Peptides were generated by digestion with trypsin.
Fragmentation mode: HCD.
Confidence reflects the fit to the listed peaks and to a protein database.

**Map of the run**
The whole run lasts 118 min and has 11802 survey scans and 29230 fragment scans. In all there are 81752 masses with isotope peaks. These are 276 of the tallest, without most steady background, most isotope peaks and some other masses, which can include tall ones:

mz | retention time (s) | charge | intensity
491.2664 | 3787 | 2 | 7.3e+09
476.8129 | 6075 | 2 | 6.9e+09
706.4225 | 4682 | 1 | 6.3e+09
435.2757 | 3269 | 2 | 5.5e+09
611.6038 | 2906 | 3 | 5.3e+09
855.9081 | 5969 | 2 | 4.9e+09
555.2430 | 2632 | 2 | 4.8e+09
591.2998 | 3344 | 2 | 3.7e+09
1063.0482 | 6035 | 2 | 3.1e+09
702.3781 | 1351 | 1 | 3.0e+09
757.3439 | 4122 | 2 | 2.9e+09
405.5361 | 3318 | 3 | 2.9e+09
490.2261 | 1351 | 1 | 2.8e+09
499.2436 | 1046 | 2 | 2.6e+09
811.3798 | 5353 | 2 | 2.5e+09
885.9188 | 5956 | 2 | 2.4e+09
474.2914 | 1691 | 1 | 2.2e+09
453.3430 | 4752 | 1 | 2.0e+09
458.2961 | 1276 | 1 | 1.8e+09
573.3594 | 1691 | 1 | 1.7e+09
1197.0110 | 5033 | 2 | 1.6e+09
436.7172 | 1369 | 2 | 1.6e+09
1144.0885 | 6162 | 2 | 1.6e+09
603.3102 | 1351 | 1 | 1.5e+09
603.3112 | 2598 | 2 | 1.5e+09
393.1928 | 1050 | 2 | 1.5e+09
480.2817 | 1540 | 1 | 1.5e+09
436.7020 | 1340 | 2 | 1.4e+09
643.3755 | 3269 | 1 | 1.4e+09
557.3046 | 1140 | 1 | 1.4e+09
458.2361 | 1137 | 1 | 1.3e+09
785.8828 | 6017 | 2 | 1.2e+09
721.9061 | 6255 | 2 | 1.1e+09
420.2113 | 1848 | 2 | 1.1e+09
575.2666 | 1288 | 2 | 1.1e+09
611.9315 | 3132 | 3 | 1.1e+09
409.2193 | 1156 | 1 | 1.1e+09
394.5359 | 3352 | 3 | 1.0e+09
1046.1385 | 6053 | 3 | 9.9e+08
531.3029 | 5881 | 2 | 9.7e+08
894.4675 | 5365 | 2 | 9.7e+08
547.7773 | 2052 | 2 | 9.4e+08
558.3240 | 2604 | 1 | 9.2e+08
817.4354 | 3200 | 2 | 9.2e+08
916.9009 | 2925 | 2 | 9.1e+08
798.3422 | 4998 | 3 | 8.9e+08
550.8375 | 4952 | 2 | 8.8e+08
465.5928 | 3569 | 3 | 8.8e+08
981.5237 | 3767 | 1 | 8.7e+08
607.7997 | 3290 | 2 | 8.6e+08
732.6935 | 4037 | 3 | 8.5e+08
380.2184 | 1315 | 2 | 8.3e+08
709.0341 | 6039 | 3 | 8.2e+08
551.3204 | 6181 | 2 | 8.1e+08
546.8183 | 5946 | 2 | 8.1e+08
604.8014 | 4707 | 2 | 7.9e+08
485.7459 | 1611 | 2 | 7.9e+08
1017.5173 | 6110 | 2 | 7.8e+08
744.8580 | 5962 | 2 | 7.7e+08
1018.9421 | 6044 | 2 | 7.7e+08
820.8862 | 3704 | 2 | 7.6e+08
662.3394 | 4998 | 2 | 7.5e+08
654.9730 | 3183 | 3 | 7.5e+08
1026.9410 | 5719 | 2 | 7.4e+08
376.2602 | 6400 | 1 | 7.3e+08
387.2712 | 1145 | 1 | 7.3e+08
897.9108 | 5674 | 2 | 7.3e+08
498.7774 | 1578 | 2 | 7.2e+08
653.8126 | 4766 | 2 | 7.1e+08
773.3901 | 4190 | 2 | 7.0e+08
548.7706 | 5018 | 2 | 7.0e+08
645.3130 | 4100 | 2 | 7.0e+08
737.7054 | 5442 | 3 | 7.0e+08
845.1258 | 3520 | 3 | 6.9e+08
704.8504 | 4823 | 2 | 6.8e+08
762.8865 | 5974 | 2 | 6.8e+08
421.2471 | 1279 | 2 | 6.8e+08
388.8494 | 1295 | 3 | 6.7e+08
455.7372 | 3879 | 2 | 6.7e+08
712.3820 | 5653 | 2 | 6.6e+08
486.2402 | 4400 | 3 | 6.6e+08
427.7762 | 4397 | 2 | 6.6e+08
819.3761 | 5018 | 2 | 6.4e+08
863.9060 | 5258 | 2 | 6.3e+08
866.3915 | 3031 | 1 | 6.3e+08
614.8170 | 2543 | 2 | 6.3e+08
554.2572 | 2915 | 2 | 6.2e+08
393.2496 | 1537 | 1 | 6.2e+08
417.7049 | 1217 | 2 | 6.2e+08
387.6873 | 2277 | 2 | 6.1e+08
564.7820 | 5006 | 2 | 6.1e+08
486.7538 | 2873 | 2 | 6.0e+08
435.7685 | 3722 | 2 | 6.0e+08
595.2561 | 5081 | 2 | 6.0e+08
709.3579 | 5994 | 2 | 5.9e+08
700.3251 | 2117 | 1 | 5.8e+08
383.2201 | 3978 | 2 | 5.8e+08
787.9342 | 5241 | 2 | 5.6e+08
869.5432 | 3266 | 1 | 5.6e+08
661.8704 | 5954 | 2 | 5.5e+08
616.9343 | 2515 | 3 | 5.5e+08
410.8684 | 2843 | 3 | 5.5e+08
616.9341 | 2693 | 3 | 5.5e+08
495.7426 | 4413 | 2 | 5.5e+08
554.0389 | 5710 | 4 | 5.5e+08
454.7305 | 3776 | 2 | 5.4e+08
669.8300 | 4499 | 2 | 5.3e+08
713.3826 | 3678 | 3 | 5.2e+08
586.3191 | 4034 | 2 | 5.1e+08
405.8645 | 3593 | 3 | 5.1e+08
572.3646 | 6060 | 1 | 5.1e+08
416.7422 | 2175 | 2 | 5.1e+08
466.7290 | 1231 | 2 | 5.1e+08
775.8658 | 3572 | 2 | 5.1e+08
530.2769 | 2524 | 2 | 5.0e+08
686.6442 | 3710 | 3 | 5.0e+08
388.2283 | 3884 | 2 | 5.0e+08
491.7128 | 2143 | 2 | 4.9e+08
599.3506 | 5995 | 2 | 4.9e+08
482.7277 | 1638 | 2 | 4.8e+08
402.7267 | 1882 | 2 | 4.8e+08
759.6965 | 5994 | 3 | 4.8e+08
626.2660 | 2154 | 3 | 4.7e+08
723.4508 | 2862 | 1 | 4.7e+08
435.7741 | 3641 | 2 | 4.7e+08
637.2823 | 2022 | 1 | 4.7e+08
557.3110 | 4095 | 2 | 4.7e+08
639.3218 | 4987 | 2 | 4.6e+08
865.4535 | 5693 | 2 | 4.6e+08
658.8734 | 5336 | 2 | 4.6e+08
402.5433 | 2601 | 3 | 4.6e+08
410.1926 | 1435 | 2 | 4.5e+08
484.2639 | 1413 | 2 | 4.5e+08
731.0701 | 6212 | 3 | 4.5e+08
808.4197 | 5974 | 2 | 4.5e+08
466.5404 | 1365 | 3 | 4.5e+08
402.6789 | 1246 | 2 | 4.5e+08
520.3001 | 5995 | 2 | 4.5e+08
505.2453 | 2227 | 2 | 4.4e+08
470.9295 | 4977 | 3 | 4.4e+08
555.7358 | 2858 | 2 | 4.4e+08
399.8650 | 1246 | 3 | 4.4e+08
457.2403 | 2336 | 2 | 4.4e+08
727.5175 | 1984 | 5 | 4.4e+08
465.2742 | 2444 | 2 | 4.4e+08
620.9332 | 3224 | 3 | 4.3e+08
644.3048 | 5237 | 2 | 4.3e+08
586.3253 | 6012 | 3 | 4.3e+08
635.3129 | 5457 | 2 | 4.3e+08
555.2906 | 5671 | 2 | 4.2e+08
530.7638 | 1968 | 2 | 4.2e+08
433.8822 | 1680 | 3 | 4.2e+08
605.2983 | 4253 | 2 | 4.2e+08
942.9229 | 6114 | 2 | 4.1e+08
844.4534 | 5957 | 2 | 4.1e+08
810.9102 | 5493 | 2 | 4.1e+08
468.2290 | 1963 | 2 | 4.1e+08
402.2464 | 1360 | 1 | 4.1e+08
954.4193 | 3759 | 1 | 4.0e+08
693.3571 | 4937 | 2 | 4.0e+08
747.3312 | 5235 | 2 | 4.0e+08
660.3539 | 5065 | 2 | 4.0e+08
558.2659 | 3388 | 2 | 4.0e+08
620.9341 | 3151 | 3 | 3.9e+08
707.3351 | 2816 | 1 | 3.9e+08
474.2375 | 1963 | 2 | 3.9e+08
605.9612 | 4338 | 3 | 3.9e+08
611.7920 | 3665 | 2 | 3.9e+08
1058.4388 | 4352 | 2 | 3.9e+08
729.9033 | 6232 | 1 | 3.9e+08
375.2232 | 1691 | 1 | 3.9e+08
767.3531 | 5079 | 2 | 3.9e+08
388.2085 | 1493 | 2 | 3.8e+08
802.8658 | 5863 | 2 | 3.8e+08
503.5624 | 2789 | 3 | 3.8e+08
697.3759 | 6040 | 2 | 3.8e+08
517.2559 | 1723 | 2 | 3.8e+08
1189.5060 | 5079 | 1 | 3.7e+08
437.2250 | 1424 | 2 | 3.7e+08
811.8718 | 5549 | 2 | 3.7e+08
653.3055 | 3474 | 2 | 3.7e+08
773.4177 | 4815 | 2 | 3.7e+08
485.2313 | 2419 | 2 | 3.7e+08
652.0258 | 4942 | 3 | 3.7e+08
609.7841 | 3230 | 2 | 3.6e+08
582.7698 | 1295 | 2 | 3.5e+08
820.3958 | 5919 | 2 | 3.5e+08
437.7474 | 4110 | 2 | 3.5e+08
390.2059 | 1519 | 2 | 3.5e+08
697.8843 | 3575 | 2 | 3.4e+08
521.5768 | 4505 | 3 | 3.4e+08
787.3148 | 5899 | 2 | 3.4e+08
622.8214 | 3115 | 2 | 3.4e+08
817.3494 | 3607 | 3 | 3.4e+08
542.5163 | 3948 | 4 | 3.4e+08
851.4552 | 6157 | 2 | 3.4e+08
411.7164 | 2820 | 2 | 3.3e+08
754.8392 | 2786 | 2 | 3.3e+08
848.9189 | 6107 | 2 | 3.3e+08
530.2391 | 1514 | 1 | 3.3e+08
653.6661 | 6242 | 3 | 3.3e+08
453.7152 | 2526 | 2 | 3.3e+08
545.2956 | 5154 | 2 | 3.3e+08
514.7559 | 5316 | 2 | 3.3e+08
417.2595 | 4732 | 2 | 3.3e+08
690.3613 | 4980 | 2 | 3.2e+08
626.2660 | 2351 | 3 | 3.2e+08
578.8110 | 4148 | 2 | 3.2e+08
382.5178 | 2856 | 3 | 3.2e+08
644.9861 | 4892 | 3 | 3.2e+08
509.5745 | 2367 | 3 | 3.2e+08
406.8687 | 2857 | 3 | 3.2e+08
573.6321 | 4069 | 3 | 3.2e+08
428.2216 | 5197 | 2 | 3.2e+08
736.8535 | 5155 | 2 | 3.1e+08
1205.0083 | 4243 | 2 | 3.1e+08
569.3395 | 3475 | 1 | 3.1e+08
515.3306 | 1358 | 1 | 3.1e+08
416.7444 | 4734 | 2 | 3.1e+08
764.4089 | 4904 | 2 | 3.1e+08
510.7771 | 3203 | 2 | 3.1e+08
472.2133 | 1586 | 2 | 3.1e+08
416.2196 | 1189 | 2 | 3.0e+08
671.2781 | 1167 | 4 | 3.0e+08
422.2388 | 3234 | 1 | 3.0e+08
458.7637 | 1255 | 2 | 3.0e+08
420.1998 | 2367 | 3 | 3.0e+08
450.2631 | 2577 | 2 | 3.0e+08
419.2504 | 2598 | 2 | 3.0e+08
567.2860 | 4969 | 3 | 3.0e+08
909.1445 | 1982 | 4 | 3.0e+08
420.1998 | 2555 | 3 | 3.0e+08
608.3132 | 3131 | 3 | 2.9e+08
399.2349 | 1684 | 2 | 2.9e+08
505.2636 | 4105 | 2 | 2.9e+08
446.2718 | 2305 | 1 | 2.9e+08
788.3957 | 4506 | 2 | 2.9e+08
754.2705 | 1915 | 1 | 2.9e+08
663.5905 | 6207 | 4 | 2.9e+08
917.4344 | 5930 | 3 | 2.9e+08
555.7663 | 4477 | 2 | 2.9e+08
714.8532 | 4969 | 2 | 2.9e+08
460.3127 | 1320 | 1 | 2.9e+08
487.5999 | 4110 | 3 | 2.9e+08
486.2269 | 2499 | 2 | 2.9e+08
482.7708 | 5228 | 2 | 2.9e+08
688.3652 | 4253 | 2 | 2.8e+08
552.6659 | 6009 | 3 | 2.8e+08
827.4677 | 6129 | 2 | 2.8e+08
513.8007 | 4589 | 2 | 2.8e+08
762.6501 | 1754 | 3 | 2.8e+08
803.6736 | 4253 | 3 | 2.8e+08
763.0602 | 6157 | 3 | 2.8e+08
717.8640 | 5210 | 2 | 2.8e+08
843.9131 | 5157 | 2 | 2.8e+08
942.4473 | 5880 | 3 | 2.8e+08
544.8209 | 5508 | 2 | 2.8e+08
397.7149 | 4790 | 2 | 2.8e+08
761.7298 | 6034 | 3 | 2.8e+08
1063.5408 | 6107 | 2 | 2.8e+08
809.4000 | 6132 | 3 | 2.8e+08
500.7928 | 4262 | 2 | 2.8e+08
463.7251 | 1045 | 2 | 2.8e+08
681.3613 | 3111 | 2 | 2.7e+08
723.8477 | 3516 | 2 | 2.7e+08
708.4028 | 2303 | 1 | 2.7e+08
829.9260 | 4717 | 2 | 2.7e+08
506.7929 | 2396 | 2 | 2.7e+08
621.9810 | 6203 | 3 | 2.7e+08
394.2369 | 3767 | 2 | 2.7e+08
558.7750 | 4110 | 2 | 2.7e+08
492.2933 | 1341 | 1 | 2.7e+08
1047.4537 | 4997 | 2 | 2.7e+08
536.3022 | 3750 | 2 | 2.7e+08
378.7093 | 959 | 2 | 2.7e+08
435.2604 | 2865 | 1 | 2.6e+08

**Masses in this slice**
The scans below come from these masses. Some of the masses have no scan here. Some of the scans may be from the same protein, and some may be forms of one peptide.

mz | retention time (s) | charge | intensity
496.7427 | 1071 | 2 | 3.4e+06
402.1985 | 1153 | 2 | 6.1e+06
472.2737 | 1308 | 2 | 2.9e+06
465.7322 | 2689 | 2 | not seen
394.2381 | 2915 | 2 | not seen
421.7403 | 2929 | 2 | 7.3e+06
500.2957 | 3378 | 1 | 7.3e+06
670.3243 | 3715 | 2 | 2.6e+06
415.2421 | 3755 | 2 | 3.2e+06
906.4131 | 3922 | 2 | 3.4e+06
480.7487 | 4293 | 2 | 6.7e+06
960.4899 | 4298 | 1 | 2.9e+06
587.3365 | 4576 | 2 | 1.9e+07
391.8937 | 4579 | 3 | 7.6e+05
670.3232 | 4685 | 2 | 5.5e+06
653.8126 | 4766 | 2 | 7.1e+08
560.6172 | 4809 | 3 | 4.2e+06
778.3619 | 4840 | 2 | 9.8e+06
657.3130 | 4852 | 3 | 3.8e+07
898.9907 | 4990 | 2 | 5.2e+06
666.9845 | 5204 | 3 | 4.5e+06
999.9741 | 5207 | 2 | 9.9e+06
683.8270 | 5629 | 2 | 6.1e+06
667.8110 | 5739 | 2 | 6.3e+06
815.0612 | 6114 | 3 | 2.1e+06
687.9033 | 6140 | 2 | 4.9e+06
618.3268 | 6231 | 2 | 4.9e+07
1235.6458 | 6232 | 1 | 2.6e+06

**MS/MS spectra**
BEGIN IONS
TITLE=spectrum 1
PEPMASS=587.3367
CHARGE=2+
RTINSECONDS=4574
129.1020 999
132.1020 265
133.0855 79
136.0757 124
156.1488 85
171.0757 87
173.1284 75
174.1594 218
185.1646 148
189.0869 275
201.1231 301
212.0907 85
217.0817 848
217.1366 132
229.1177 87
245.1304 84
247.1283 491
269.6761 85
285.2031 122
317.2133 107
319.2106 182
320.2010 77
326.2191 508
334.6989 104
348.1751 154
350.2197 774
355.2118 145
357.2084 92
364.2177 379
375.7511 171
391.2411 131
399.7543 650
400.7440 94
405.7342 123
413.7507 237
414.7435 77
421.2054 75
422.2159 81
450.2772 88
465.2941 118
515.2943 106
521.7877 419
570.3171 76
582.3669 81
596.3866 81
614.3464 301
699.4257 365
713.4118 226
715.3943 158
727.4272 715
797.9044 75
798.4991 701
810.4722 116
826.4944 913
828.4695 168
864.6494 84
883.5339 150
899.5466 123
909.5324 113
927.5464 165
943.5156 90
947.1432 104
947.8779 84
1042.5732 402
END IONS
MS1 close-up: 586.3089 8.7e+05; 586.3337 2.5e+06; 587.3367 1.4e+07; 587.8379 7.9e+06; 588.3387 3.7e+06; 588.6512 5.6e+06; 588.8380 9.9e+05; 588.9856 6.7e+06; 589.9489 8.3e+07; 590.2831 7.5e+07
Peptide matches:
- RKPTMLVTDL [99%]
Interpreted peaks: 826.4944 is b7, 727.4272 is b6, 798.4991 is a7, 247.1283 is y2, 521.7877 is b9^2, 1042.5732 is b9, 364.2177 is b6^2, 614.3464 is b5, 132.1020 is y1, 413.7507 is b7^2, 927.5464 is b8, 348.1751 is y3, 355.2118 is b6-H2O^2, 899.5466 is a8, 285.2031 is b2, 465.2941 is b4-H2O, 909.5324 is b8-H2O, 229.1177 is y2-H2O

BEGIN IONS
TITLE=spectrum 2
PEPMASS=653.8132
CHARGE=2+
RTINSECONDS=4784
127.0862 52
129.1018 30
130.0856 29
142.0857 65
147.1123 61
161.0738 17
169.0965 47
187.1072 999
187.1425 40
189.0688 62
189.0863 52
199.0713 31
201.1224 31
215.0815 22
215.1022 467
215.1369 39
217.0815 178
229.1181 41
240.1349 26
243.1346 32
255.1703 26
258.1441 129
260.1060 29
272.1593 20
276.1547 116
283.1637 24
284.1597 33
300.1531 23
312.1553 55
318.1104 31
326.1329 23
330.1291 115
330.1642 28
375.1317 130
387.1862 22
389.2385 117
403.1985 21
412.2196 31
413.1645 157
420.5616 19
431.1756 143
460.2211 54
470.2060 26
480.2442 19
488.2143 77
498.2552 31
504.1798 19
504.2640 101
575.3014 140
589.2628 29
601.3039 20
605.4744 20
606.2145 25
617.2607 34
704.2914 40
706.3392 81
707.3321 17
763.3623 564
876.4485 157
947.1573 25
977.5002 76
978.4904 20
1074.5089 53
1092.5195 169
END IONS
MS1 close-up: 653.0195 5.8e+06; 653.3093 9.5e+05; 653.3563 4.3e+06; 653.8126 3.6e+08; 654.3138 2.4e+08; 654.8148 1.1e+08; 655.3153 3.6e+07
Peptide matches:
- DVDTLGMADIEK [99%]
Interpreted peaks: 187.1072 is a2, 763.3623 is y7, 215.1022 is b2, 217.0815 is int(DT), 1092.5195 is y10, 413.1645 is b4-H2O, 876.4485 is y8, 431.1756 is b4, 575.3014 is y5, 375.1317 is int(GMAD), 258.1441 is y2-H2O, 389.2385 is y3, 276.1547 is y2, 330.1291 is b3, 504.2640 is y4, 706.3392 is y6, 977.5002 is y9, 189.0688 is int(GM), 147.1123 is y1, 312.1553 is int(DTL-H2O), 1074.5089 is y10-H2O, 189.0863 is int(DT-CO), 229.1181 is int(DI), 187.1425 is int(TL-CO), 215.1369 is int(TL), 243.1346 is int(IE), 199.0713 is int(DT-H2O), 318.1104 is int(MAD), 201.1224 is int(DI-CO), 129.1018 is y1-H2O, 130.0856 is y1-NH3, 260.1060 is int(GMA), 330.1642 is int(DTL), 300.1531 is int(ADI), 387.1862 is int(DTLG), 403.1985 is int(TLGM), 272.1593 is int(TLG), 480.2442 is y9-H2O^2, 161.0738 is int(GM-CO)

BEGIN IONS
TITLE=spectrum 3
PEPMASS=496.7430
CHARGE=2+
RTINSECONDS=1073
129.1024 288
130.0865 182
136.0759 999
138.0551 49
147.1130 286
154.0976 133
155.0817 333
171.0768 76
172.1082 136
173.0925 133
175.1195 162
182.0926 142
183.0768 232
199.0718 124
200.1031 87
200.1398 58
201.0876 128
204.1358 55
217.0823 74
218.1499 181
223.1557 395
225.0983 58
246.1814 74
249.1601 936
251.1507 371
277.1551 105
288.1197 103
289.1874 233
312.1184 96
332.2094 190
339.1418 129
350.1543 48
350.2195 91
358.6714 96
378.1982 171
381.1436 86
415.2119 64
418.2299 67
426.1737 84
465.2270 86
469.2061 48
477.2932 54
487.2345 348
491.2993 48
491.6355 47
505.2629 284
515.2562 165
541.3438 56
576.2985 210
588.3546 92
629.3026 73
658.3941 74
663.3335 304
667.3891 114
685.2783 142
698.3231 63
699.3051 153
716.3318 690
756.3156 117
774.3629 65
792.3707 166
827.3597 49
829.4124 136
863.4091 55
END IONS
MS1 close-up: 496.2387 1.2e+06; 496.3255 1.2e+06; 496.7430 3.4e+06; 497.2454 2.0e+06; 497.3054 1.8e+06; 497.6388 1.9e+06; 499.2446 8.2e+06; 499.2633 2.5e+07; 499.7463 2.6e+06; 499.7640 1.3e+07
Peptide matches:
- YISNHSSGK [99%]
Interpreted peaks: 136.0759 is imm. Y, 249.1601 is a2, 716.3318 is y7, 129.1024 is y1-H2O, 147.1130 is y1, 130.0865 is y1-NH3, 378.1982 is y4, 515.2562 is y5, 699.3051 is y7-NH3, 829.4124 is y8, 339.1418 is int(SNH), 277.1551 is b2, 358.6714 is y7^2, 426.1737 is int(SNHS), 629.3026 is y6, 415.2119 is y8^2, 698.3231 is y7-H2O, 204.1358 is y2, 350.1543 is y7-NH3^2
Probable co-eluting peptide: QAESASEAAK, charge 2, m/z 496.24; its peaks: 200.1031 is b2, 218.1499 is y2, 289.1874 is y3, 418.2299 is y4, 505.2629 is y5, 576.2985 is y6, 663.3335 is y7, 792.3707 is y8, 863.4091 is y9

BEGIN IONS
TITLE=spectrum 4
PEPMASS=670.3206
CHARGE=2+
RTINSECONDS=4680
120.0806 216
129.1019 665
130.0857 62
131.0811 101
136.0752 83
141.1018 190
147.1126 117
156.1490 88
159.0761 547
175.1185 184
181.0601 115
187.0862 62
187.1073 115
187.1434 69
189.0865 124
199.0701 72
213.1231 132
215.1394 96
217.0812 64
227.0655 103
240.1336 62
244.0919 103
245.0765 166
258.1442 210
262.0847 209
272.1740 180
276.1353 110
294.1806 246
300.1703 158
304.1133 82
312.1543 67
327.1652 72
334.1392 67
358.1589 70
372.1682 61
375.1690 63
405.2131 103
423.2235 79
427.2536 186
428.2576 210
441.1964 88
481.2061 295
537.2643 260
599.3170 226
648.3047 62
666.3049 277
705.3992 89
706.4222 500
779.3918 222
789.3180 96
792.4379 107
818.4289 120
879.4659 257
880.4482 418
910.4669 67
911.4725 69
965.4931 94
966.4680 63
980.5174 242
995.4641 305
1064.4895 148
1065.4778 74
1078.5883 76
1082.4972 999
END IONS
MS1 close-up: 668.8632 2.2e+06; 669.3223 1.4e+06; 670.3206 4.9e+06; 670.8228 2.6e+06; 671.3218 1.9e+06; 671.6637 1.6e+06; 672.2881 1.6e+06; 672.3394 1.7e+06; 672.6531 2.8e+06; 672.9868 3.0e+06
Peptide matches:
- TGVSN(+0.98)TLENEFK [99%]
Interpreted peaks: 1082.4972 is y9, 129.1019 is y1-H2O, 159.0761 is b2, 995.4641 is y8, 666.3049 is y5, 537.2643 is y4, 294.1806 is y2, 779.3918 is y6, 120.0806 is imm. F, 258.1442 is b3, 1064.4895 is y9-H2O, 189.0865 is int(N(+0.98)T-CO), 147.1126 is y1, 187.1073 is int(VS), 405.2131 is y3-H2O, 244.0919 is int(EN), 131.0811 is a2, 215.1394 is int(TL), 304.1133 is int(SN(+0.98)T), 423.2235 is y3, 1065.4778 is y9-NH3, 327.1652 is b4-H2O, 199.0701 is int(N(+0.98)T-H2O), 187.1434 is int(TL-CO), 217.0812 is int(N(+0.98)T), 130.0857 is y1-NH3, 240.1336 is b3-H2O

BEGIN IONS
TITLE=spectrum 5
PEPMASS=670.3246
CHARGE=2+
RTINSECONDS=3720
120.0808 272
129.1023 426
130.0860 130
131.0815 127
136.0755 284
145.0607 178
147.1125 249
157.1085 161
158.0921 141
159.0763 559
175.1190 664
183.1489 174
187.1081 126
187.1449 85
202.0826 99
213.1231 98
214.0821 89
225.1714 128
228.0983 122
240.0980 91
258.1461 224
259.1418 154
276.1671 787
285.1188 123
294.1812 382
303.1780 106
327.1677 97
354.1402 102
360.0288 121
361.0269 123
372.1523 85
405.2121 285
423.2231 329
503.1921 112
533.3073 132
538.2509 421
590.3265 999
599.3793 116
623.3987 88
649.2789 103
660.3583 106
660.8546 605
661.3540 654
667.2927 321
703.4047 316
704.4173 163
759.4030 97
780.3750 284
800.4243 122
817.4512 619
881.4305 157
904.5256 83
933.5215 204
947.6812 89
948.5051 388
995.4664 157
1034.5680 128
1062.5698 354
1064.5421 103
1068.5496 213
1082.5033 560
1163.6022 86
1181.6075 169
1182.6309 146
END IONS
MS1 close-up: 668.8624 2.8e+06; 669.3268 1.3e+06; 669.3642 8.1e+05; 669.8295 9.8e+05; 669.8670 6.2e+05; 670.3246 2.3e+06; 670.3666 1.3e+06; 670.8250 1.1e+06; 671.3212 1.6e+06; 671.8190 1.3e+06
The same precursor as scan 4, but 16 min earlier. A modification may sit on another residue here, which would move the fragments between the two sites. Shared peaks include that scan's b2, b3, y1, y2, y3, y8 and y9.
Peptide matches:
- TGVSNTLEN(+0.98)EFK [99%]
Interpreted peaks: 1082.5033 is y9, 159.0763 is b2, 129.1023 is y1-H2O, 538.2509 is y4, 294.1812 is y2, 423.2231 is y3, 667.2927 is y5, 405.2121 is y3-H2O, 780.3750 is y6, 120.0808 is imm. F, 147.1125 is y1, 258.1461 is b3, 881.4305 is y7, 995.4664 is y8, 130.0860 is y1-NH3, 131.0815 is a2, 649.2789 is y5-H2O, 327.1677 is b4-H2O

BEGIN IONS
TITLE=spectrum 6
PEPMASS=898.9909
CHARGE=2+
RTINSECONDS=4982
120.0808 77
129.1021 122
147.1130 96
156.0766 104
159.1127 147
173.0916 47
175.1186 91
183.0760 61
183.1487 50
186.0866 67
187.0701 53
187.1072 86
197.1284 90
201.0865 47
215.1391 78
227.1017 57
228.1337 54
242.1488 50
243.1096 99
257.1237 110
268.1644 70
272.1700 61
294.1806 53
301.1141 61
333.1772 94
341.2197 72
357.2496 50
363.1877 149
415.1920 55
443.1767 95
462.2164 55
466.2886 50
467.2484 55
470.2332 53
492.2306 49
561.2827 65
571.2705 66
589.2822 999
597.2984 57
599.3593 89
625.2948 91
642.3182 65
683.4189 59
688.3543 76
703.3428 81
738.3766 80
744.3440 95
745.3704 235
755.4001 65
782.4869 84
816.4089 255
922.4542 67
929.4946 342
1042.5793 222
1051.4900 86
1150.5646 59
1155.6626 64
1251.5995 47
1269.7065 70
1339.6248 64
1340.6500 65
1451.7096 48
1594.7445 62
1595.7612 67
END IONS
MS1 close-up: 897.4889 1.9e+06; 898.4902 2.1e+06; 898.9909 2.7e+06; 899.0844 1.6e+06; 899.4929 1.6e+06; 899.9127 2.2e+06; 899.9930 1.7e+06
Peptide matches:
- ITANQNLIIAGVPESQ(+0.98)K [98%]
Interpreted peaks: 589.2822 is y5, 929.4946 is y9, 816.4089 is y8, 745.3704 is y7, 1042.5793 is y10, 363.1877 is y3, 129.1021 is y1-H2O, 243.1096 is int(NQ), 147.1130 is y1, 443.1767 is int(PESQ(+0.98)), 625.2948 is b6-NH3, 197.1284 is b2-H2O, 738.3766 is b7-NH3, 215.1391 is b2, 688.3543 is y6, 341.2197 is int(NLI), 268.1644 is b3-H2O, 1269.7065 is y12, 186.0866 is int(AN), 571.2705 is y5-H2O, 755.4001 is b7, 642.3182 is b6, 1155.6626 is y11, 227.1017 is int(PE), 415.1920 is int(TANQ), 228.1337 is int(NL), 470.2332 is int(NQNL), 242.1488 is int(IAG), 492.2306 is y4, 173.0916 is int(TA)

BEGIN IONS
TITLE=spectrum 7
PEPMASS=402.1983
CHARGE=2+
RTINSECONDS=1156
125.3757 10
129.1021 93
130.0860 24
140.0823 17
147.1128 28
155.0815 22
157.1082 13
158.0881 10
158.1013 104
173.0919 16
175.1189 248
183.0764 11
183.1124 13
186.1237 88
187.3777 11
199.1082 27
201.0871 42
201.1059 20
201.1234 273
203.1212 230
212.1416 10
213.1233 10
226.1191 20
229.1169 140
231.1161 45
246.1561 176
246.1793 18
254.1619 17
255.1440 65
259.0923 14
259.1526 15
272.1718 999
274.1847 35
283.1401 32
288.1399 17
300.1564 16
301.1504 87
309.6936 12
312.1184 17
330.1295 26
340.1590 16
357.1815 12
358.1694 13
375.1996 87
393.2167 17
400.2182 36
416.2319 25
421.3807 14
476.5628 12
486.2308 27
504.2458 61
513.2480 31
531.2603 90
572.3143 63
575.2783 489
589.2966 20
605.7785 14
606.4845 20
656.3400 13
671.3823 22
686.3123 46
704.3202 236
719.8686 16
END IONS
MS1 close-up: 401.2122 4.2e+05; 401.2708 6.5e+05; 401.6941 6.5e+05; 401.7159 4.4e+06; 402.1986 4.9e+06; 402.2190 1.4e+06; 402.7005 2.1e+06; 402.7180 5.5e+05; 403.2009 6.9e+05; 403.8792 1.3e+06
Peptide matches:
- VEAEEAR [99%]
Interpreted peaks: 575.2783 is y5, 201.1234 is a2, 175.1189 is y1, 704.3202 is y6, 246.1561 is y2, 229.1169 is b2, 375.1996 is y3, 504.2458 is y4, 686.3123 is y6-H2O, 201.0871 is int(EA), 486.2308 is y4-H2O, 330.1295 is int(EAE), 288.1399 is y5^2, 312.1184 is int(EAE-H2O), 173.0919 is int(EA-CO), 300.1564 is b3, 259.0923 is int(EE), 157.1082 is y1-H2O, 358.1694 is y3-NH3, 357.1815 is y3-H2O, 183.0764 is int(EA-H2O)

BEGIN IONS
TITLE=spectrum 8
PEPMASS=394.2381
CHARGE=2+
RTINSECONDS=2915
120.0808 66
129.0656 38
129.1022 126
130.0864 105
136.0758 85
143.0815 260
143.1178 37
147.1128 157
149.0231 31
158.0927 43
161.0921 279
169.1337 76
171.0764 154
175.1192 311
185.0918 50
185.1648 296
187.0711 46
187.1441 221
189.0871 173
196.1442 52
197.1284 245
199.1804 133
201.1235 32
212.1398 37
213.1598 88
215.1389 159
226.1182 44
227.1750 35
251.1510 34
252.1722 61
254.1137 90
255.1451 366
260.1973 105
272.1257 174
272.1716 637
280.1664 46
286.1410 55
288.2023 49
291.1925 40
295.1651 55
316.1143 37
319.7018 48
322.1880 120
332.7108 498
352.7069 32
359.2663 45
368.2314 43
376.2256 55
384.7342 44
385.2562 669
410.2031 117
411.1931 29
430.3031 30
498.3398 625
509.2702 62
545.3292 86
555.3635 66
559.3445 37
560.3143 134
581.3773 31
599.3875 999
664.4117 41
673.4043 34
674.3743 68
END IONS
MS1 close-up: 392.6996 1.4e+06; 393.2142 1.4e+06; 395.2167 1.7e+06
Peptide matches:
- STTIIPR [98%]
Interpreted peaks: 599.3875 is y5, 385.2562 is y3, 272.1716 is y2, 498.3398 is y4, 255.1451 is y2-NH3, 175.1192 is y1, 161.0921 is a2, 197.1284 is int(TI-H2O), 187.1441 is int(TI-CO), 272.1257 is b3-H2O, 189.0871 is b2, 215.1389 is int(TI), 171.0764 is b2-H2O, 199.1804 is int(II-CO), 158.0927 is y1-NH3, 368.2314 is y3-NH3, 291.1925 is y5-H2O^2, 227.1750 is int(II), 581.3773 is y5-H2O

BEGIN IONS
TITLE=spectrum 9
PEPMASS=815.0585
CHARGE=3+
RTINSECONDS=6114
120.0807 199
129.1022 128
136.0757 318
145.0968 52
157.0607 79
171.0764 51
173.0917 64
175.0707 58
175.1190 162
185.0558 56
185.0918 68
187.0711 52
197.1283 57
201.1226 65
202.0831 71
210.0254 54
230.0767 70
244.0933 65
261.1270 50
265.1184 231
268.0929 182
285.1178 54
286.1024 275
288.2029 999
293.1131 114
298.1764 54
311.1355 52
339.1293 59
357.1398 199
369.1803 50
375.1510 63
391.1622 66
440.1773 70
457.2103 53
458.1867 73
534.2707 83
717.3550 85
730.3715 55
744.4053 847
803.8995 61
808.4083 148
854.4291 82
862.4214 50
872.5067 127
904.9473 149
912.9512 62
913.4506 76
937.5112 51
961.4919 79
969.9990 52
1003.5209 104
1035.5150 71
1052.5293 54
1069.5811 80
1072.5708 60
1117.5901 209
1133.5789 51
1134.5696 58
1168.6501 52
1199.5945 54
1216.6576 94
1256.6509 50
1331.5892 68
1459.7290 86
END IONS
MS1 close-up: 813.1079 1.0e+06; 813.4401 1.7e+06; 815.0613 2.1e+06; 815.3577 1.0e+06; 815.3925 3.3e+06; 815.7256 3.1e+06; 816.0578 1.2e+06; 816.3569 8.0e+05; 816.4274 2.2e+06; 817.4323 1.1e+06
Peptide matches:
- N(+0.98)STAM(+15.99)LTTFNEVNMKPIMDLR [90%]
Interpreted peaks: 288.2029 is y2, 744.4053 is y6, 286.1024 is b3-H2O, 1117.5901 is y9, 120.0807 is imm. F, 357.1398 is b4-H2O, 175.1190 is y1, 904.9473 is y15^2, 872.5067 is y7, 1216.6576 is y10, 1459.7290 is y12, 534.2707 is y4, 854.4291 is y14^2, 961.4919 is y16^2, 458.1867 is b5-CH4SO, 391.1622 is int(FNE), 244.0933 is int(NE), 173.0917 is int(TA), 375.1510 is b4, 803.8995 is y13^2, 175.0707 is a2, 185.0558 is b2-H2O, 730.3715 is y12^2, 457.2103 is int(PIMD), 145.0968 is int(TA-CO), 261.1270 is int(M(+15.99)L)

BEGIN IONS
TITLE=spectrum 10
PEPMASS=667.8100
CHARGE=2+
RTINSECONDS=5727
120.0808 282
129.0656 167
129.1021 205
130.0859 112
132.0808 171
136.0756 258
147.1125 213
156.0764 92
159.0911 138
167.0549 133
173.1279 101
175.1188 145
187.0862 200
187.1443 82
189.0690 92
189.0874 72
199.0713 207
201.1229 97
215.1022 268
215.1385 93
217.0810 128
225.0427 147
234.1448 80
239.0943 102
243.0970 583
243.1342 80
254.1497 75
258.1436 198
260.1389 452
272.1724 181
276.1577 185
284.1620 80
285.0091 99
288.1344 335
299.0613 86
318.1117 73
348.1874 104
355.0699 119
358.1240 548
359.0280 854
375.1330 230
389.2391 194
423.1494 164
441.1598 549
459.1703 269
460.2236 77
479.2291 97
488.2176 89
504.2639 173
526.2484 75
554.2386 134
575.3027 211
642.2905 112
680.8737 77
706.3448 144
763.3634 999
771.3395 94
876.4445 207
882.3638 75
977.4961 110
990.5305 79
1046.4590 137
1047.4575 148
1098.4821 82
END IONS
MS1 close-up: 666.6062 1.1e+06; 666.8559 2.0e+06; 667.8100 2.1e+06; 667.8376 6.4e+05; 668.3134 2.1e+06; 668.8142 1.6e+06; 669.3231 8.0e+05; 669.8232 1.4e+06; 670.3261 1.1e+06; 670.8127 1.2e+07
Relative to scan 2, this peptide measures about 27.99 Da heavier. The peaks in common include that scan's y2, y3, y4, y5, y6, y7, y8 and y9. Moved by the same mass: scan 2's b2 to 243.0970, b3 to 358.1240, b4 to 459.1703.
Peptide matches:
- (+27.99)-DVDTLGMADIEK [90%]
Interpreted peaks: 763.3634 is y7, 243.0970 is b2, 441.1598 is b4-H2O, 358.1240 is b3, 459.1703 is b4, 215.1022 is a2, 375.1330 is int(GMAD), 147.1125 is y1, 575.3027 is y5, 876.4445 is y8, 199.0713 is int(DT-H2O), 129.1021 is y1-H2O, 258.1436 is y2-H2O, 389.2391 is y3, 276.1577 is y2, 504.2639 is y4, 706.3448 is y6, 217.0810 is int(DT), 130.0859 is y1-NH3, 977.4961 is y9, 215.1385 is int(TL), 189.0690 is int(GM), 187.1443 is int(TL-CO), 243.1342 is int(IE), 318.1117 is int(MAD), 189.0874 is int(DT-CO)

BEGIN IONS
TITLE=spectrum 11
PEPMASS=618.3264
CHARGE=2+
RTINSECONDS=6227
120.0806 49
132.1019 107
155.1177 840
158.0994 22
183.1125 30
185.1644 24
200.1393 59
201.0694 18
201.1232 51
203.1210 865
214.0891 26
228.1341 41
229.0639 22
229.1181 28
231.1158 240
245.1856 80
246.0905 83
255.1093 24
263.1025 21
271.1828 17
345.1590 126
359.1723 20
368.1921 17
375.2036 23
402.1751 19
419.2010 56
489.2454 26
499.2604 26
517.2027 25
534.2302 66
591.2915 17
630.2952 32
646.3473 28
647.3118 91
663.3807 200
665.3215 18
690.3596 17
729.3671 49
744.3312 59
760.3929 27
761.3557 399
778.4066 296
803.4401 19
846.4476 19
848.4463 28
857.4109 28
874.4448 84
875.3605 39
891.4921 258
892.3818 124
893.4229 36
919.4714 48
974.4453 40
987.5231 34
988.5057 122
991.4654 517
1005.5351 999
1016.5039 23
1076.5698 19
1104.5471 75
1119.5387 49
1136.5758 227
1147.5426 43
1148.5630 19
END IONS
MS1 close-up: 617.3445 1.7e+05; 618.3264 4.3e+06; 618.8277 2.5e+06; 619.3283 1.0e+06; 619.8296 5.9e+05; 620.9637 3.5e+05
Peptide matches:
- VMNLDRFDLL [99%]
Interpreted peaks: 1005.5351 is y8, 203.1210 is a2, 991.4654 is b8, 778.4066 is y6, 891.4921 is y7, 231.1158 is b2, 1136.5758 is y9, 663.3807 is y5, 345.1590 is b3, 988.5057 is y8-NH3, 132.1019 is y1, 246.0905 is int(MN), 245.1856 is y2, 1104.5471 is b9, 534.2302 is int(DRFD), 200.1393 is int(NL-CO), 419.2010 is int(DRF), 201.1232 is int(LD-CO), 1119.5387 is y9-NH3, 729.3671 is b6, 120.0806 is imm. F, 228.1341 is int(NL), 974.4453 is b8-NH3, 987.5231 is y8-H2O, 229.1181 is int(LD), 760.3929 is y6-H2O, 499.2604 is int(NLDR), 263.1025 is int(FD), 359.1723 is int(MNL)

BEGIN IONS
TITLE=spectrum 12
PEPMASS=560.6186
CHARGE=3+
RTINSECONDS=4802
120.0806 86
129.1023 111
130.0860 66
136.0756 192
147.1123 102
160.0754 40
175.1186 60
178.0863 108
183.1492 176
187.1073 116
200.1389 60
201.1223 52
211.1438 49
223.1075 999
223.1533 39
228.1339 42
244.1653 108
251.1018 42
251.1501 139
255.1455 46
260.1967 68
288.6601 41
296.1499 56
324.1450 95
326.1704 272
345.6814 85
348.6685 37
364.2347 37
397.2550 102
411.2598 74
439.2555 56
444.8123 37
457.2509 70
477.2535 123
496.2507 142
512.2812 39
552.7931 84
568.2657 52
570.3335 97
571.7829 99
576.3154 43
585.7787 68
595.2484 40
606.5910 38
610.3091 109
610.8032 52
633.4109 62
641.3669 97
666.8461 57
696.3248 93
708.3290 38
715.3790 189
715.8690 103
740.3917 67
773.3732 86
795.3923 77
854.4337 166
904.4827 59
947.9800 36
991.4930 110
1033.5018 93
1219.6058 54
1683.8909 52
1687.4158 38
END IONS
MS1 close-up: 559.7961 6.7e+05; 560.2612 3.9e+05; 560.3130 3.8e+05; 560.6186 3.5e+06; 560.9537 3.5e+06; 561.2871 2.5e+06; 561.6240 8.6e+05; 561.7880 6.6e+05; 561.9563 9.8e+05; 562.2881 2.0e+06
Peptide matches:
- SYPLDIHS(+27.99)VQDHLK [85%]
Interpreted peaks: 223.1075 is a2, 326.1704 is int(PLD), 136.0756 is imm. Y, 715.3790 is y12^2, 183.1492 is int(PL-CO), 854.4337 is y7, 496.2507 is y8^2, 251.1501 is int(IH), 477.2535 is y12^3, 129.1023 is y1-H2O, 991.4930 is y8, 610.3091 is y10^2, 397.2550 is y3, 147.1123 is y1, 552.7931 is y9^2, 260.1967 is y2, 130.0860 is y1-NH3, 200.1389 is int(VQ-CO), 666.8461 is y11^2, 439.2555 is int(PLDI), 1219.6058 is y10, 211.1438 is int(PL), 576.3154 is int(PLDIH), 251.1018 is b2, 228.1339 is int(VQ), 512.2812 is y4, 223.1533 is int(IH-CO)

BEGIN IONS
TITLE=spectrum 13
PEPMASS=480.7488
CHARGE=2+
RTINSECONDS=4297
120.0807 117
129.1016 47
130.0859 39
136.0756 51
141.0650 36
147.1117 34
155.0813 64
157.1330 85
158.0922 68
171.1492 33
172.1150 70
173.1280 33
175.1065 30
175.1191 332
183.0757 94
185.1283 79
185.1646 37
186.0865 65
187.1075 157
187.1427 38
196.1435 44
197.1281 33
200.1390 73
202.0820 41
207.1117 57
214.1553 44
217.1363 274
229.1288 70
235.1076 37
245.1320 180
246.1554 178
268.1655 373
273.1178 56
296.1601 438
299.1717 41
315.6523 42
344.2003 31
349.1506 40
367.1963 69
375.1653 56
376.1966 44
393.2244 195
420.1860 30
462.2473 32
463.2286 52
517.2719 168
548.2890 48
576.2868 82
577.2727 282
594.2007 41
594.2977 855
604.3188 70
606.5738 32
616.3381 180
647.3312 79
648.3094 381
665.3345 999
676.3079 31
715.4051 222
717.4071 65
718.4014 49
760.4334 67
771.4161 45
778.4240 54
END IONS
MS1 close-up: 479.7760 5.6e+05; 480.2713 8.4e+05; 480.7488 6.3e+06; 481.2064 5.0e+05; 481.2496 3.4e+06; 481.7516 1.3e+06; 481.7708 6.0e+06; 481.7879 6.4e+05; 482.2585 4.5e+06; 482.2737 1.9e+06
Peptide matches:
- (-17.03)-QAIANSFAR [99%]
Interpreted peaks: 665.3345 is y6, 594.2977 is y5, 296.1601 is b3, 648.3094 is y6-NH3, 268.1655 is a3, 175.1191 is y1, 577.2727 is y5-NH3, 393.2244 is y3, 246.1554 is y2, 120.0807 is imm. F, 183.0757 is b2, 157.1330 is int(AI-CO), 576.2868 is y5-H2O, 185.1283 is int(AI), 229.1288 is y2-NH3, 367.1963 is b4, 158.0922 is y1-NH3, 186.0865 is int(AN), 155.0813 is a2, 207.1117 is int(SF-CO), 273.1178 is int(ANS), 778.4240 is y7, 463.2286 is b5-H2O, 376.1966 is y3-NH3, 202.0820 is int(NS), 299.1717 is int(IAN), 349.1506 is int(NSF), 235.1076 is int(SF), 462.2473 is y4-H2O, 420.1860 is int(ANSF)

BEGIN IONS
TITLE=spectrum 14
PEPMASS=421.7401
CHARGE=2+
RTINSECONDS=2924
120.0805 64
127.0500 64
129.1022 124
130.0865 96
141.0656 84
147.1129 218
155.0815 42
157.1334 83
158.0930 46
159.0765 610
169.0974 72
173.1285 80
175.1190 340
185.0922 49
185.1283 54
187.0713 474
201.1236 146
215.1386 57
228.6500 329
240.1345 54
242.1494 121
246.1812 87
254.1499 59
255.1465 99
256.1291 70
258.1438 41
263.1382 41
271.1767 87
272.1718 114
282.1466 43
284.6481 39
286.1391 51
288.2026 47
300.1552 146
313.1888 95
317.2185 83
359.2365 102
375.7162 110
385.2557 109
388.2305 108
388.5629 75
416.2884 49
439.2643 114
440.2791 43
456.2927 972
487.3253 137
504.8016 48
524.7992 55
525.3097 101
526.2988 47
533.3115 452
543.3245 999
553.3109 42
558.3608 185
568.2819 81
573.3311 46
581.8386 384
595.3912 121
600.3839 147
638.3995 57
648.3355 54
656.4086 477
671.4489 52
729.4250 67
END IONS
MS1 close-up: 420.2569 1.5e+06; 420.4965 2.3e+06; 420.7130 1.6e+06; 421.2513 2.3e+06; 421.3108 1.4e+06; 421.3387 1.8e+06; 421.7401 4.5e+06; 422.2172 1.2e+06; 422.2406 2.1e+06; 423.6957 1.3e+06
Peptide matches:
- DALSPAIR [99%]
Interpreted peaks: 543.3245 is y5, 456.2927 is y4, 159.0765 is a2, 656.4086 is y6, 187.0713 is b2, 175.1190 is y1, 228.6500 is y4^2, 300.1552 is b3, 201.1236 is int(LS), 439.2643 is y4-NH3, 359.2365 is y3, 525.3097 is y5-H2O, 271.1767 is y2-NH3, 157.1334 is int(AL-CO), 173.1285 is int(LS-CO), 169.0974 is int(PA), 256.1291 is int(SPA), 638.3995 is y6-H2O, 185.1283 is int(AL), 185.0922 is int(SP), 526.2988 is y5-NH3, 288.2026 is y2, 158.0930 is y1-NH3, 282.1466 is b3-H2O

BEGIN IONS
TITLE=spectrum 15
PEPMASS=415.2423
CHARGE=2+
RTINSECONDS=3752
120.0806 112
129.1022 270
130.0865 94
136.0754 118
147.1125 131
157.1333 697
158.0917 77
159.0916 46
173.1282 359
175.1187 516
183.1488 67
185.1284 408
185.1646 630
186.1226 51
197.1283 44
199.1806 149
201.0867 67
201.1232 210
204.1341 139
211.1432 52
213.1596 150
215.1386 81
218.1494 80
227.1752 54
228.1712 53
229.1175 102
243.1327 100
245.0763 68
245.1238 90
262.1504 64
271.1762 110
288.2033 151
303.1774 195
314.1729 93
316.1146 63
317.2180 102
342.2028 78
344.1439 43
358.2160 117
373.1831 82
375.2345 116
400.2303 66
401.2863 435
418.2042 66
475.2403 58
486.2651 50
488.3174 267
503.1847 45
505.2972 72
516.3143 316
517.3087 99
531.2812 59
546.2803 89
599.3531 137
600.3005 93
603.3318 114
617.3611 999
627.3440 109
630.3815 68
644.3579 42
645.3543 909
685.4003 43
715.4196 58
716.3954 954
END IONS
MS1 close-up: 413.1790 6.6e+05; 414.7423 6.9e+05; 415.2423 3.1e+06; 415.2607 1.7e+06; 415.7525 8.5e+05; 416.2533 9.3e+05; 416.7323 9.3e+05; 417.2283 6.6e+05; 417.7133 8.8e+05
Peptide matches:
- LAEDILR [95%]
Source protein: Ras-related protein Rab-10 (RAB10, P61026) (or a close relative)
Interpreted peaks: 716.3954 is y6, 645.3543 is y5, 157.1333 is a2, 175.1187 is y1, 401.2863 is y3, 185.1284 is b2, 516.3143 is y4, 201.1232 is int(DI-CO), 288.2033 is y2, 199.1806 is int(IL-CO), 271.1762 is y2-NH3, 627.3440 is y5-H2O, 229.1175 is int(DI), 314.1729 is b3, 342.2028 is int(DIL), 158.0917 is y1-NH3, 245.0763 is int(ED), 201.0867 is int(AE), 316.1146 is int(AED), 227.1752 is int(IL)

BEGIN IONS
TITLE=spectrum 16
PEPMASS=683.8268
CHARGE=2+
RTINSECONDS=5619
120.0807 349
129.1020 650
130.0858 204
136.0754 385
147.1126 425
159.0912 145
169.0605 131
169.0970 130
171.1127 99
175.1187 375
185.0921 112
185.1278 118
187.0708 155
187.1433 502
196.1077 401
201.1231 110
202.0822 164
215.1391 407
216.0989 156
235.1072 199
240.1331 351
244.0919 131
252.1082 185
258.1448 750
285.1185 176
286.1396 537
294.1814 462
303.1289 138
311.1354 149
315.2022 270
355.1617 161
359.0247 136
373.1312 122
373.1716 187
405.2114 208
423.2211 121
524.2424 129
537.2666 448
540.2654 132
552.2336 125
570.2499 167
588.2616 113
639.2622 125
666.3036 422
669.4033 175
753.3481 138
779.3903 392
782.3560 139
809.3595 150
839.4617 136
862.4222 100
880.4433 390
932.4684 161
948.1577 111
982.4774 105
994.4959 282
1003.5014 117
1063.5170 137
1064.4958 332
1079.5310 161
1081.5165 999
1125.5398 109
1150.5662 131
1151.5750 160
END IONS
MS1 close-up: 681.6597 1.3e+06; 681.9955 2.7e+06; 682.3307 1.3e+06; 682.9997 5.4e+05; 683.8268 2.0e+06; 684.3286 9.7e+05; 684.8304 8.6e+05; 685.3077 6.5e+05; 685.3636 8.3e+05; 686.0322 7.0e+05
Compared with scan 5, this peptide measures about 27.00 Da heavier. Recurring here: scan 5's y1, y2 and y3.
Peptide matches:
- (+27.99)-TGVSNTLENEFK [75%]
- T(+27.99)GVSNTLENEFK [15%]
Interpreted peaks for the leading candidate: 1081.5165 is y9, 258.1448 is a3, 129.1020 is y1-H2O, 286.1396 is b3, 187.1433 is int(TL-CO), 294.1814 is y2, 537.2666 is y4, 147.1126 is y1, 666.3036 is y5, 215.1391 is int(TL), 779.3903 is y6, 880.4433 is y7, 120.0807 is imm. F, 1064.4958 is y9-NH3, 405.2114 is y3-H2O, 130.0858 is y1-NH3, 373.1716 is b4, 285.1185 is int(SNT-H2O), 570.2499 is b6-H2O, 202.0822 is int(SN), 355.1617 is b4-H2O, 216.0989 is int(NT), 187.0708 is b2, 303.1289 is int(SNT), 169.0605 is b2-H2O, 244.0919 is int(EN), 423.2211 is y3, 588.2616 is b6, 862.4222 is y7-H2O

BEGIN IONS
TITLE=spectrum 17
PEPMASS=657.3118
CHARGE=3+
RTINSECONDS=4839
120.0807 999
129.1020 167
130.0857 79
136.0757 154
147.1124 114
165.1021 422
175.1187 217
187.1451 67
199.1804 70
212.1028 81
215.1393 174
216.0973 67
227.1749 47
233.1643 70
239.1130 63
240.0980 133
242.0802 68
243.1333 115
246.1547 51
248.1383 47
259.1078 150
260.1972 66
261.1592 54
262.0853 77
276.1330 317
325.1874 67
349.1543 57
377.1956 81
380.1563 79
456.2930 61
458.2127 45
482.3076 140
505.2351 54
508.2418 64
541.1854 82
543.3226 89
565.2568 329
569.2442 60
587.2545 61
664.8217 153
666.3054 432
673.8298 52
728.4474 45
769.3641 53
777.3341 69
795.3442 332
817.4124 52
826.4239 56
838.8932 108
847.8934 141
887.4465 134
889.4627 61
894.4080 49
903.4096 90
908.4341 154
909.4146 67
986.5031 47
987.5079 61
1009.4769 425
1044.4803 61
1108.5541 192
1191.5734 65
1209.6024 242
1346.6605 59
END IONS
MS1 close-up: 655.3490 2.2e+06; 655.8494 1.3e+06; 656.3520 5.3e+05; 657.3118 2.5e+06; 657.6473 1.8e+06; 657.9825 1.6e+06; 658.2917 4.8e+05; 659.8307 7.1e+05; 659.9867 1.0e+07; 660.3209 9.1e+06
Peptide matches:
- FQYGQHTVTLETGMMAR [99%]
Interpreted peaks: 120.0807 is imm. F, 666.3054 is y6, 1009.4769 is y9, 795.3442 is y7, 565.2568 is y5, 276.1330 is b2, 1209.6024 is y11, 175.1187 is y1, 1108.5541 is y10, 215.1393 is int(TL), 908.4341 is y8, 136.0757 is imm. Y, 664.8217 is y12-H2O^2, 259.1078 is b2-NH3, 847.8934 is y15^2, 243.1333 is int(LE), 838.8932 is y15-H2O^2, 903.4096 is y16-NH3^2, 377.1956 is y3, 777.3341 is y7-H2O, 187.1451 is int(TL-CO), 1191.5734 is y11-H2O, 508.2418 is y4, 239.1130 is int(HT), 1044.4803 is b9-H2O, 1346.6605 is y12, 505.2351 is y9^2, 673.8298 is y12^2, 246.1547 is y2, 248.1383 is a2

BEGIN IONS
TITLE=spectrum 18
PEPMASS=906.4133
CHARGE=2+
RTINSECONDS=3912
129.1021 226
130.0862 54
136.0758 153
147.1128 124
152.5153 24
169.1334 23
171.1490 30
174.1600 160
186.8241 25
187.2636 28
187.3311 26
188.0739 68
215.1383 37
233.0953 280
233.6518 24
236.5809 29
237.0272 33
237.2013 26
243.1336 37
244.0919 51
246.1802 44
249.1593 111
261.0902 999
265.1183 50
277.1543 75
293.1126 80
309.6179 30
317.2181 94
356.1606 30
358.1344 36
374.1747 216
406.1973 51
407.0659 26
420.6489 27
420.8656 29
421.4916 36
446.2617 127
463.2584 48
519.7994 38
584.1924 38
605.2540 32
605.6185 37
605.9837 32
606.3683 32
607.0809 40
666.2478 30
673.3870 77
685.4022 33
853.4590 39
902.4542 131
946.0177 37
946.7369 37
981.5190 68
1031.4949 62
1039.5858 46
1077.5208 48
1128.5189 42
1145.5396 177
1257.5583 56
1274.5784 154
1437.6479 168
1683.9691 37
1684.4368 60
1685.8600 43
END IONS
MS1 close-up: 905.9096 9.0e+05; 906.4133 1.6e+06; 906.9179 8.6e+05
Peptide matches:
- MEIYENENDQVDAIK with an M+1 precursor [99%]
Interpreted peaks: 261.0902 is b2, 233.0953 is a2, 129.1021 is y1-H2O, 374.1747 is b3, 1145.5396 is y10, 1437.6479 is y12, 1274.5784 is y11, 136.0758 is imm. Y, 902.4542 is y8, 446.2617 is y4, 147.1128 is y1, 249.1593 is int(IY-CO), 293.1126 is int(YE), 673.3870 is y6, 277.1543 is int(IY), 1031.4949 is y9, 1257.5583 is y11-NH3, 130.0862 is y1-NH3, 406.1973 is int(EIY), 244.0919 is int(EN), 265.1183 is int(YE-CO), 1128.5189 is y10-NH3, 243.1336 is int(EI), 215.1383 is int(EI-CO), 358.1344 is int(NEN), 356.1606 is b3-H2O

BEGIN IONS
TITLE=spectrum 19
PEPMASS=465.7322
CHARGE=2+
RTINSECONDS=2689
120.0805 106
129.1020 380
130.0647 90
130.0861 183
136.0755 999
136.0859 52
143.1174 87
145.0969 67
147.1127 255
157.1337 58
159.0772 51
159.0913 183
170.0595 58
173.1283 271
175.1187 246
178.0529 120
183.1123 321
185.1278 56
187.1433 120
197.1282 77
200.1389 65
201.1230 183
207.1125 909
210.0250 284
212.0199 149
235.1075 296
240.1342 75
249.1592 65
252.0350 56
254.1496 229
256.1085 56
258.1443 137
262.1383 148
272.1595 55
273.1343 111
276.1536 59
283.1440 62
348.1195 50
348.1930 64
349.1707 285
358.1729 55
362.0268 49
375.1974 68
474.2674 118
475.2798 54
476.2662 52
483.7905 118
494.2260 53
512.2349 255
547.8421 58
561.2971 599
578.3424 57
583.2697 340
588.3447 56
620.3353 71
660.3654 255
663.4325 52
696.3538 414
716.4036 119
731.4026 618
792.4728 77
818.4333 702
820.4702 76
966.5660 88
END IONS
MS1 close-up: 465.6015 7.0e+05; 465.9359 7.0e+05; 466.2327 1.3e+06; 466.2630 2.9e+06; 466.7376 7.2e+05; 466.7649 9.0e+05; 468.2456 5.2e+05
Peptide matches:
- AYLAYSDK [99%]
Interpreted peaks: 136.0755 is imm. Y, 207.1125 is a2, 696.3538 is y6, 129.1020 is y1-H2O, 583.2697 is y5, 235.1075 is b2, 349.1707 is y3, 147.1127 is y1, 512.2349 is y4, 130.0861 is y1-NH3, 262.1383 is y2, 348.1930 is b3, 494.2260 is y4-H2O

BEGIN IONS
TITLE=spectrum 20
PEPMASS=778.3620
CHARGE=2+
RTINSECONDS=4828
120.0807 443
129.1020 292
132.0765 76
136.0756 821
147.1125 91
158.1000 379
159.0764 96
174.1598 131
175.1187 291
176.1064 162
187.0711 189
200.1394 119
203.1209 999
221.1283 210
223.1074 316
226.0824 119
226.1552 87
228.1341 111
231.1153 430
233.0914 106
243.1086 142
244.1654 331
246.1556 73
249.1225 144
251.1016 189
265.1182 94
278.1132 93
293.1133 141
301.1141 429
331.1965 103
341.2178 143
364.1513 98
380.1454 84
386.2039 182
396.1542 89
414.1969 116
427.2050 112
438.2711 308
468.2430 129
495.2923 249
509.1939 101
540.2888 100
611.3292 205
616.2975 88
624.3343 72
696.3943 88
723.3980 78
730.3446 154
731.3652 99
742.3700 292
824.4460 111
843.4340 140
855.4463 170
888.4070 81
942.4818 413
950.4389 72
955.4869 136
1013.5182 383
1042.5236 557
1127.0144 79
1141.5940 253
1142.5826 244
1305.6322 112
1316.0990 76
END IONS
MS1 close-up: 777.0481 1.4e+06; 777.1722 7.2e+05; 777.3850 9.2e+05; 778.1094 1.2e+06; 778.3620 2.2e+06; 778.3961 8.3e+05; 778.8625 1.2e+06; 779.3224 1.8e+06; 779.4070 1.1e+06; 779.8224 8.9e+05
Peptide matches:
- YSYEASLMALHDR [99%]
Interpreted peaks: 136.0756 is imm. Y, 942.4818 is y8, 1013.5182 is y9, 223.1074 is a2, 742.3700 is y6, 175.1187 is y1, 1142.5826 is y10, 611.3292 is y5, 251.1016 is b2, 855.4463 is y7, 427.2050 is y3, 1305.6322 is y11, 233.0914 is b2-H2O, 540.2888 is y4, 364.1513 is int(YEA), 396.1542 is b3-H2O, 380.1454 is int(SYE)

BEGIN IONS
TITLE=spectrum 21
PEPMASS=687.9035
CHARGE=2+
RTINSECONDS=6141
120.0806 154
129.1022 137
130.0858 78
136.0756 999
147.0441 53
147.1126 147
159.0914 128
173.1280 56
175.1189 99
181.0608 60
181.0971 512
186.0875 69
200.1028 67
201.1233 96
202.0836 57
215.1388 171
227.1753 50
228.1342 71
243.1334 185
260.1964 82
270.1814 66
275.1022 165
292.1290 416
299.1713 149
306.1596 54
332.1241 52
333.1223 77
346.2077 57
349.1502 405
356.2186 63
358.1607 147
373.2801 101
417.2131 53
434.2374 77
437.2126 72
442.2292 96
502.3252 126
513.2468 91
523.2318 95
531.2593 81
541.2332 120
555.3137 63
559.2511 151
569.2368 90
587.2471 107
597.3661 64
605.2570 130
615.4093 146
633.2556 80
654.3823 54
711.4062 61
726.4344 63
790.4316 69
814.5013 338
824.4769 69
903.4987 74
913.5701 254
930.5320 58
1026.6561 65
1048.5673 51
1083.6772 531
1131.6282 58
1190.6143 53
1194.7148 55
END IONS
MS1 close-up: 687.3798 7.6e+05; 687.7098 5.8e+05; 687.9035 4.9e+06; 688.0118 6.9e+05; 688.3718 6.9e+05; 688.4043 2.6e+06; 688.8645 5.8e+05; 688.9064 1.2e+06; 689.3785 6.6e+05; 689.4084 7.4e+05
Peptide matches: no confident match

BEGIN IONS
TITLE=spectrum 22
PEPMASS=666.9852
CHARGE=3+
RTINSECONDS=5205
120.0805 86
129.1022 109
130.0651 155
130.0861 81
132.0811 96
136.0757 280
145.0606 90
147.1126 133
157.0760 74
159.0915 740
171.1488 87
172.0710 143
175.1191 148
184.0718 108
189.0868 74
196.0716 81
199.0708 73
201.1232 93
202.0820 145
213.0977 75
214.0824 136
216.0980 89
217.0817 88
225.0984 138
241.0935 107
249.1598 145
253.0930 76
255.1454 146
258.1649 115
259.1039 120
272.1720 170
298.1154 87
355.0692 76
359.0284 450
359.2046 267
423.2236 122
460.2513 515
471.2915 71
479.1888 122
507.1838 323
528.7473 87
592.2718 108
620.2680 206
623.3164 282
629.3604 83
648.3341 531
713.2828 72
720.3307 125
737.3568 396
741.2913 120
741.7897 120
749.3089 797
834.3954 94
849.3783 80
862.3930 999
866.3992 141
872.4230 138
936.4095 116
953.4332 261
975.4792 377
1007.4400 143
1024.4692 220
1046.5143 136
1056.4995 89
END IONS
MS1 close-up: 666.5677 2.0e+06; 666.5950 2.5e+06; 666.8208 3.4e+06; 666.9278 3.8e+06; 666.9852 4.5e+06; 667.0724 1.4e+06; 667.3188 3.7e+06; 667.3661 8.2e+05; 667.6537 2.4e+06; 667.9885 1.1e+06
Peptide matches:
- (-17.03)-QEEHIELIASENYTSPR [99%]
Interpreted peaks: 862.3930 is b7, 749.3089 is b6, 460.2513 is y4, 737.3568 is y6, 975.4792 is b8, 507.1838 is b4, 623.3164 is y5, 136.0757 is imm. Y, 359.2046 is y3, 953.4332 is y8, 1024.4692 is y9, 620.2680 is b5, 272.1720 is y2, 175.1191 is y1, 255.1454 is y2-NH3, 1007.4400 is y9-NH3, 866.3992 is y7, 1046.5143 is b9, 720.3307 is y6-NH3, 479.1888 is a4, 936.4095 is y8-NH3, 592.2718 is a5, 834.3954 is a7, 217.0817 is int(SE), 849.3783 is y7-NH3, 189.0868 is int(TS), 199.0708 is int(SE-H2O)

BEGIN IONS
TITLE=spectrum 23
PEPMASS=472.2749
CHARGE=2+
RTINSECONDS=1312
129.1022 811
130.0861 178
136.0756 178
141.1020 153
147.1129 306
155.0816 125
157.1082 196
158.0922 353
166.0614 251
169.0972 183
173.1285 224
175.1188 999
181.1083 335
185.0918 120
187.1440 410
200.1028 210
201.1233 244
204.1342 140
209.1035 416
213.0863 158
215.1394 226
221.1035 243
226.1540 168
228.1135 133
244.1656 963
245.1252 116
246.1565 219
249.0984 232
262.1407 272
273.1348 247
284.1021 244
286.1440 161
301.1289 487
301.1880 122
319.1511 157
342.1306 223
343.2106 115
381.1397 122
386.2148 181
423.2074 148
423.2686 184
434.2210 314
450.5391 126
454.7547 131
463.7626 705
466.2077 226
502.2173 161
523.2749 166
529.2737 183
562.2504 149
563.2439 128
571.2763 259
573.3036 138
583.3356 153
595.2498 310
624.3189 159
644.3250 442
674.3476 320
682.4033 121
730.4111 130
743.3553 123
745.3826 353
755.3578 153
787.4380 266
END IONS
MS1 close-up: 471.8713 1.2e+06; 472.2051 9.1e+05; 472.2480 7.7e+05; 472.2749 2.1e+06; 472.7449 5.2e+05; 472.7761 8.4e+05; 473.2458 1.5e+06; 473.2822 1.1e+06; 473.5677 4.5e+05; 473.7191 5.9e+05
Peptide matches:
- RNNVVVSR [98%]
Interpreted peaks: 175.1188 is y1, 463.7626 is precursor-NH3^2, 158.0922 is y1-NH3, 787.4380 is y7, 157.1082 is y1-H2O, 583.3356 is b5, 682.4033 is b6, 245.1252 is y2-NH3, 343.2106 is y3-H2O

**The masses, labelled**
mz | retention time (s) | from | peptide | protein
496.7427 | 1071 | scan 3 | YISNHSSGK | -
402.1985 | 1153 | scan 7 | VEAEEAR | -
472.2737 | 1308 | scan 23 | RNNVVVSR | -
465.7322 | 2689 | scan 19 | AYLAYSDK | -
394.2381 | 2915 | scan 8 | STTIIPR | -
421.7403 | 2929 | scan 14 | DALSPAIR | -
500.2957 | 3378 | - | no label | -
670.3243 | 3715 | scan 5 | TGVSNTLEN(+0.98)EFK | -
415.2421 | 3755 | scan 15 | LAEDILR | RAB10 (or a close relative)
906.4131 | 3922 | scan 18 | MEIYENENDQVDAIK with an M+1 precursor | -
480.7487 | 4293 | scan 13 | (-17.03)-QAIANSFAR | -
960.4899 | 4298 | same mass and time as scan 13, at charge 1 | (-17.03)-QAIANSFAR | -
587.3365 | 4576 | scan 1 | RKPTMLVTDL | -
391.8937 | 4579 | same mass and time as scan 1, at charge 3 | RKPTMLVTDL | -
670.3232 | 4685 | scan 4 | TGVSN(+0.98)TLENEFK | -
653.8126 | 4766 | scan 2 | DVDTLGMADIEK | -
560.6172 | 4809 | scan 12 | SYPLDIHS(+27.99)VQDHLK | -
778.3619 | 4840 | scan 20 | YSYEASLMALHDR | -
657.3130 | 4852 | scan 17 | FQYGQHTVTLETGMMAR | -
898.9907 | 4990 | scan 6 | ITANQNLIIAGVPESQ(+0.98)K | -
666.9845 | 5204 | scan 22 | (-17.03)-QEEHIELIASENYTSPR | -
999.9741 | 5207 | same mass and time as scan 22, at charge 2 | (-17.03)-QEEHIELIASENYTSPR | -
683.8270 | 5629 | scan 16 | (+27.99)-TGVSNTLENEFK (site uncertain) | -
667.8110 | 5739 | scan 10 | (+27.99)-DVDTLGMADIEK | -
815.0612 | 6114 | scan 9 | N(+0.98)STAM(+15.99)LTTFNEVNMKPIMDLR | -
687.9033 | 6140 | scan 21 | no label | -
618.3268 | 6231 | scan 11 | VMNLDRFDLL | -
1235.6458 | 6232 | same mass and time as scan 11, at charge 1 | VMNLDRFDLL | -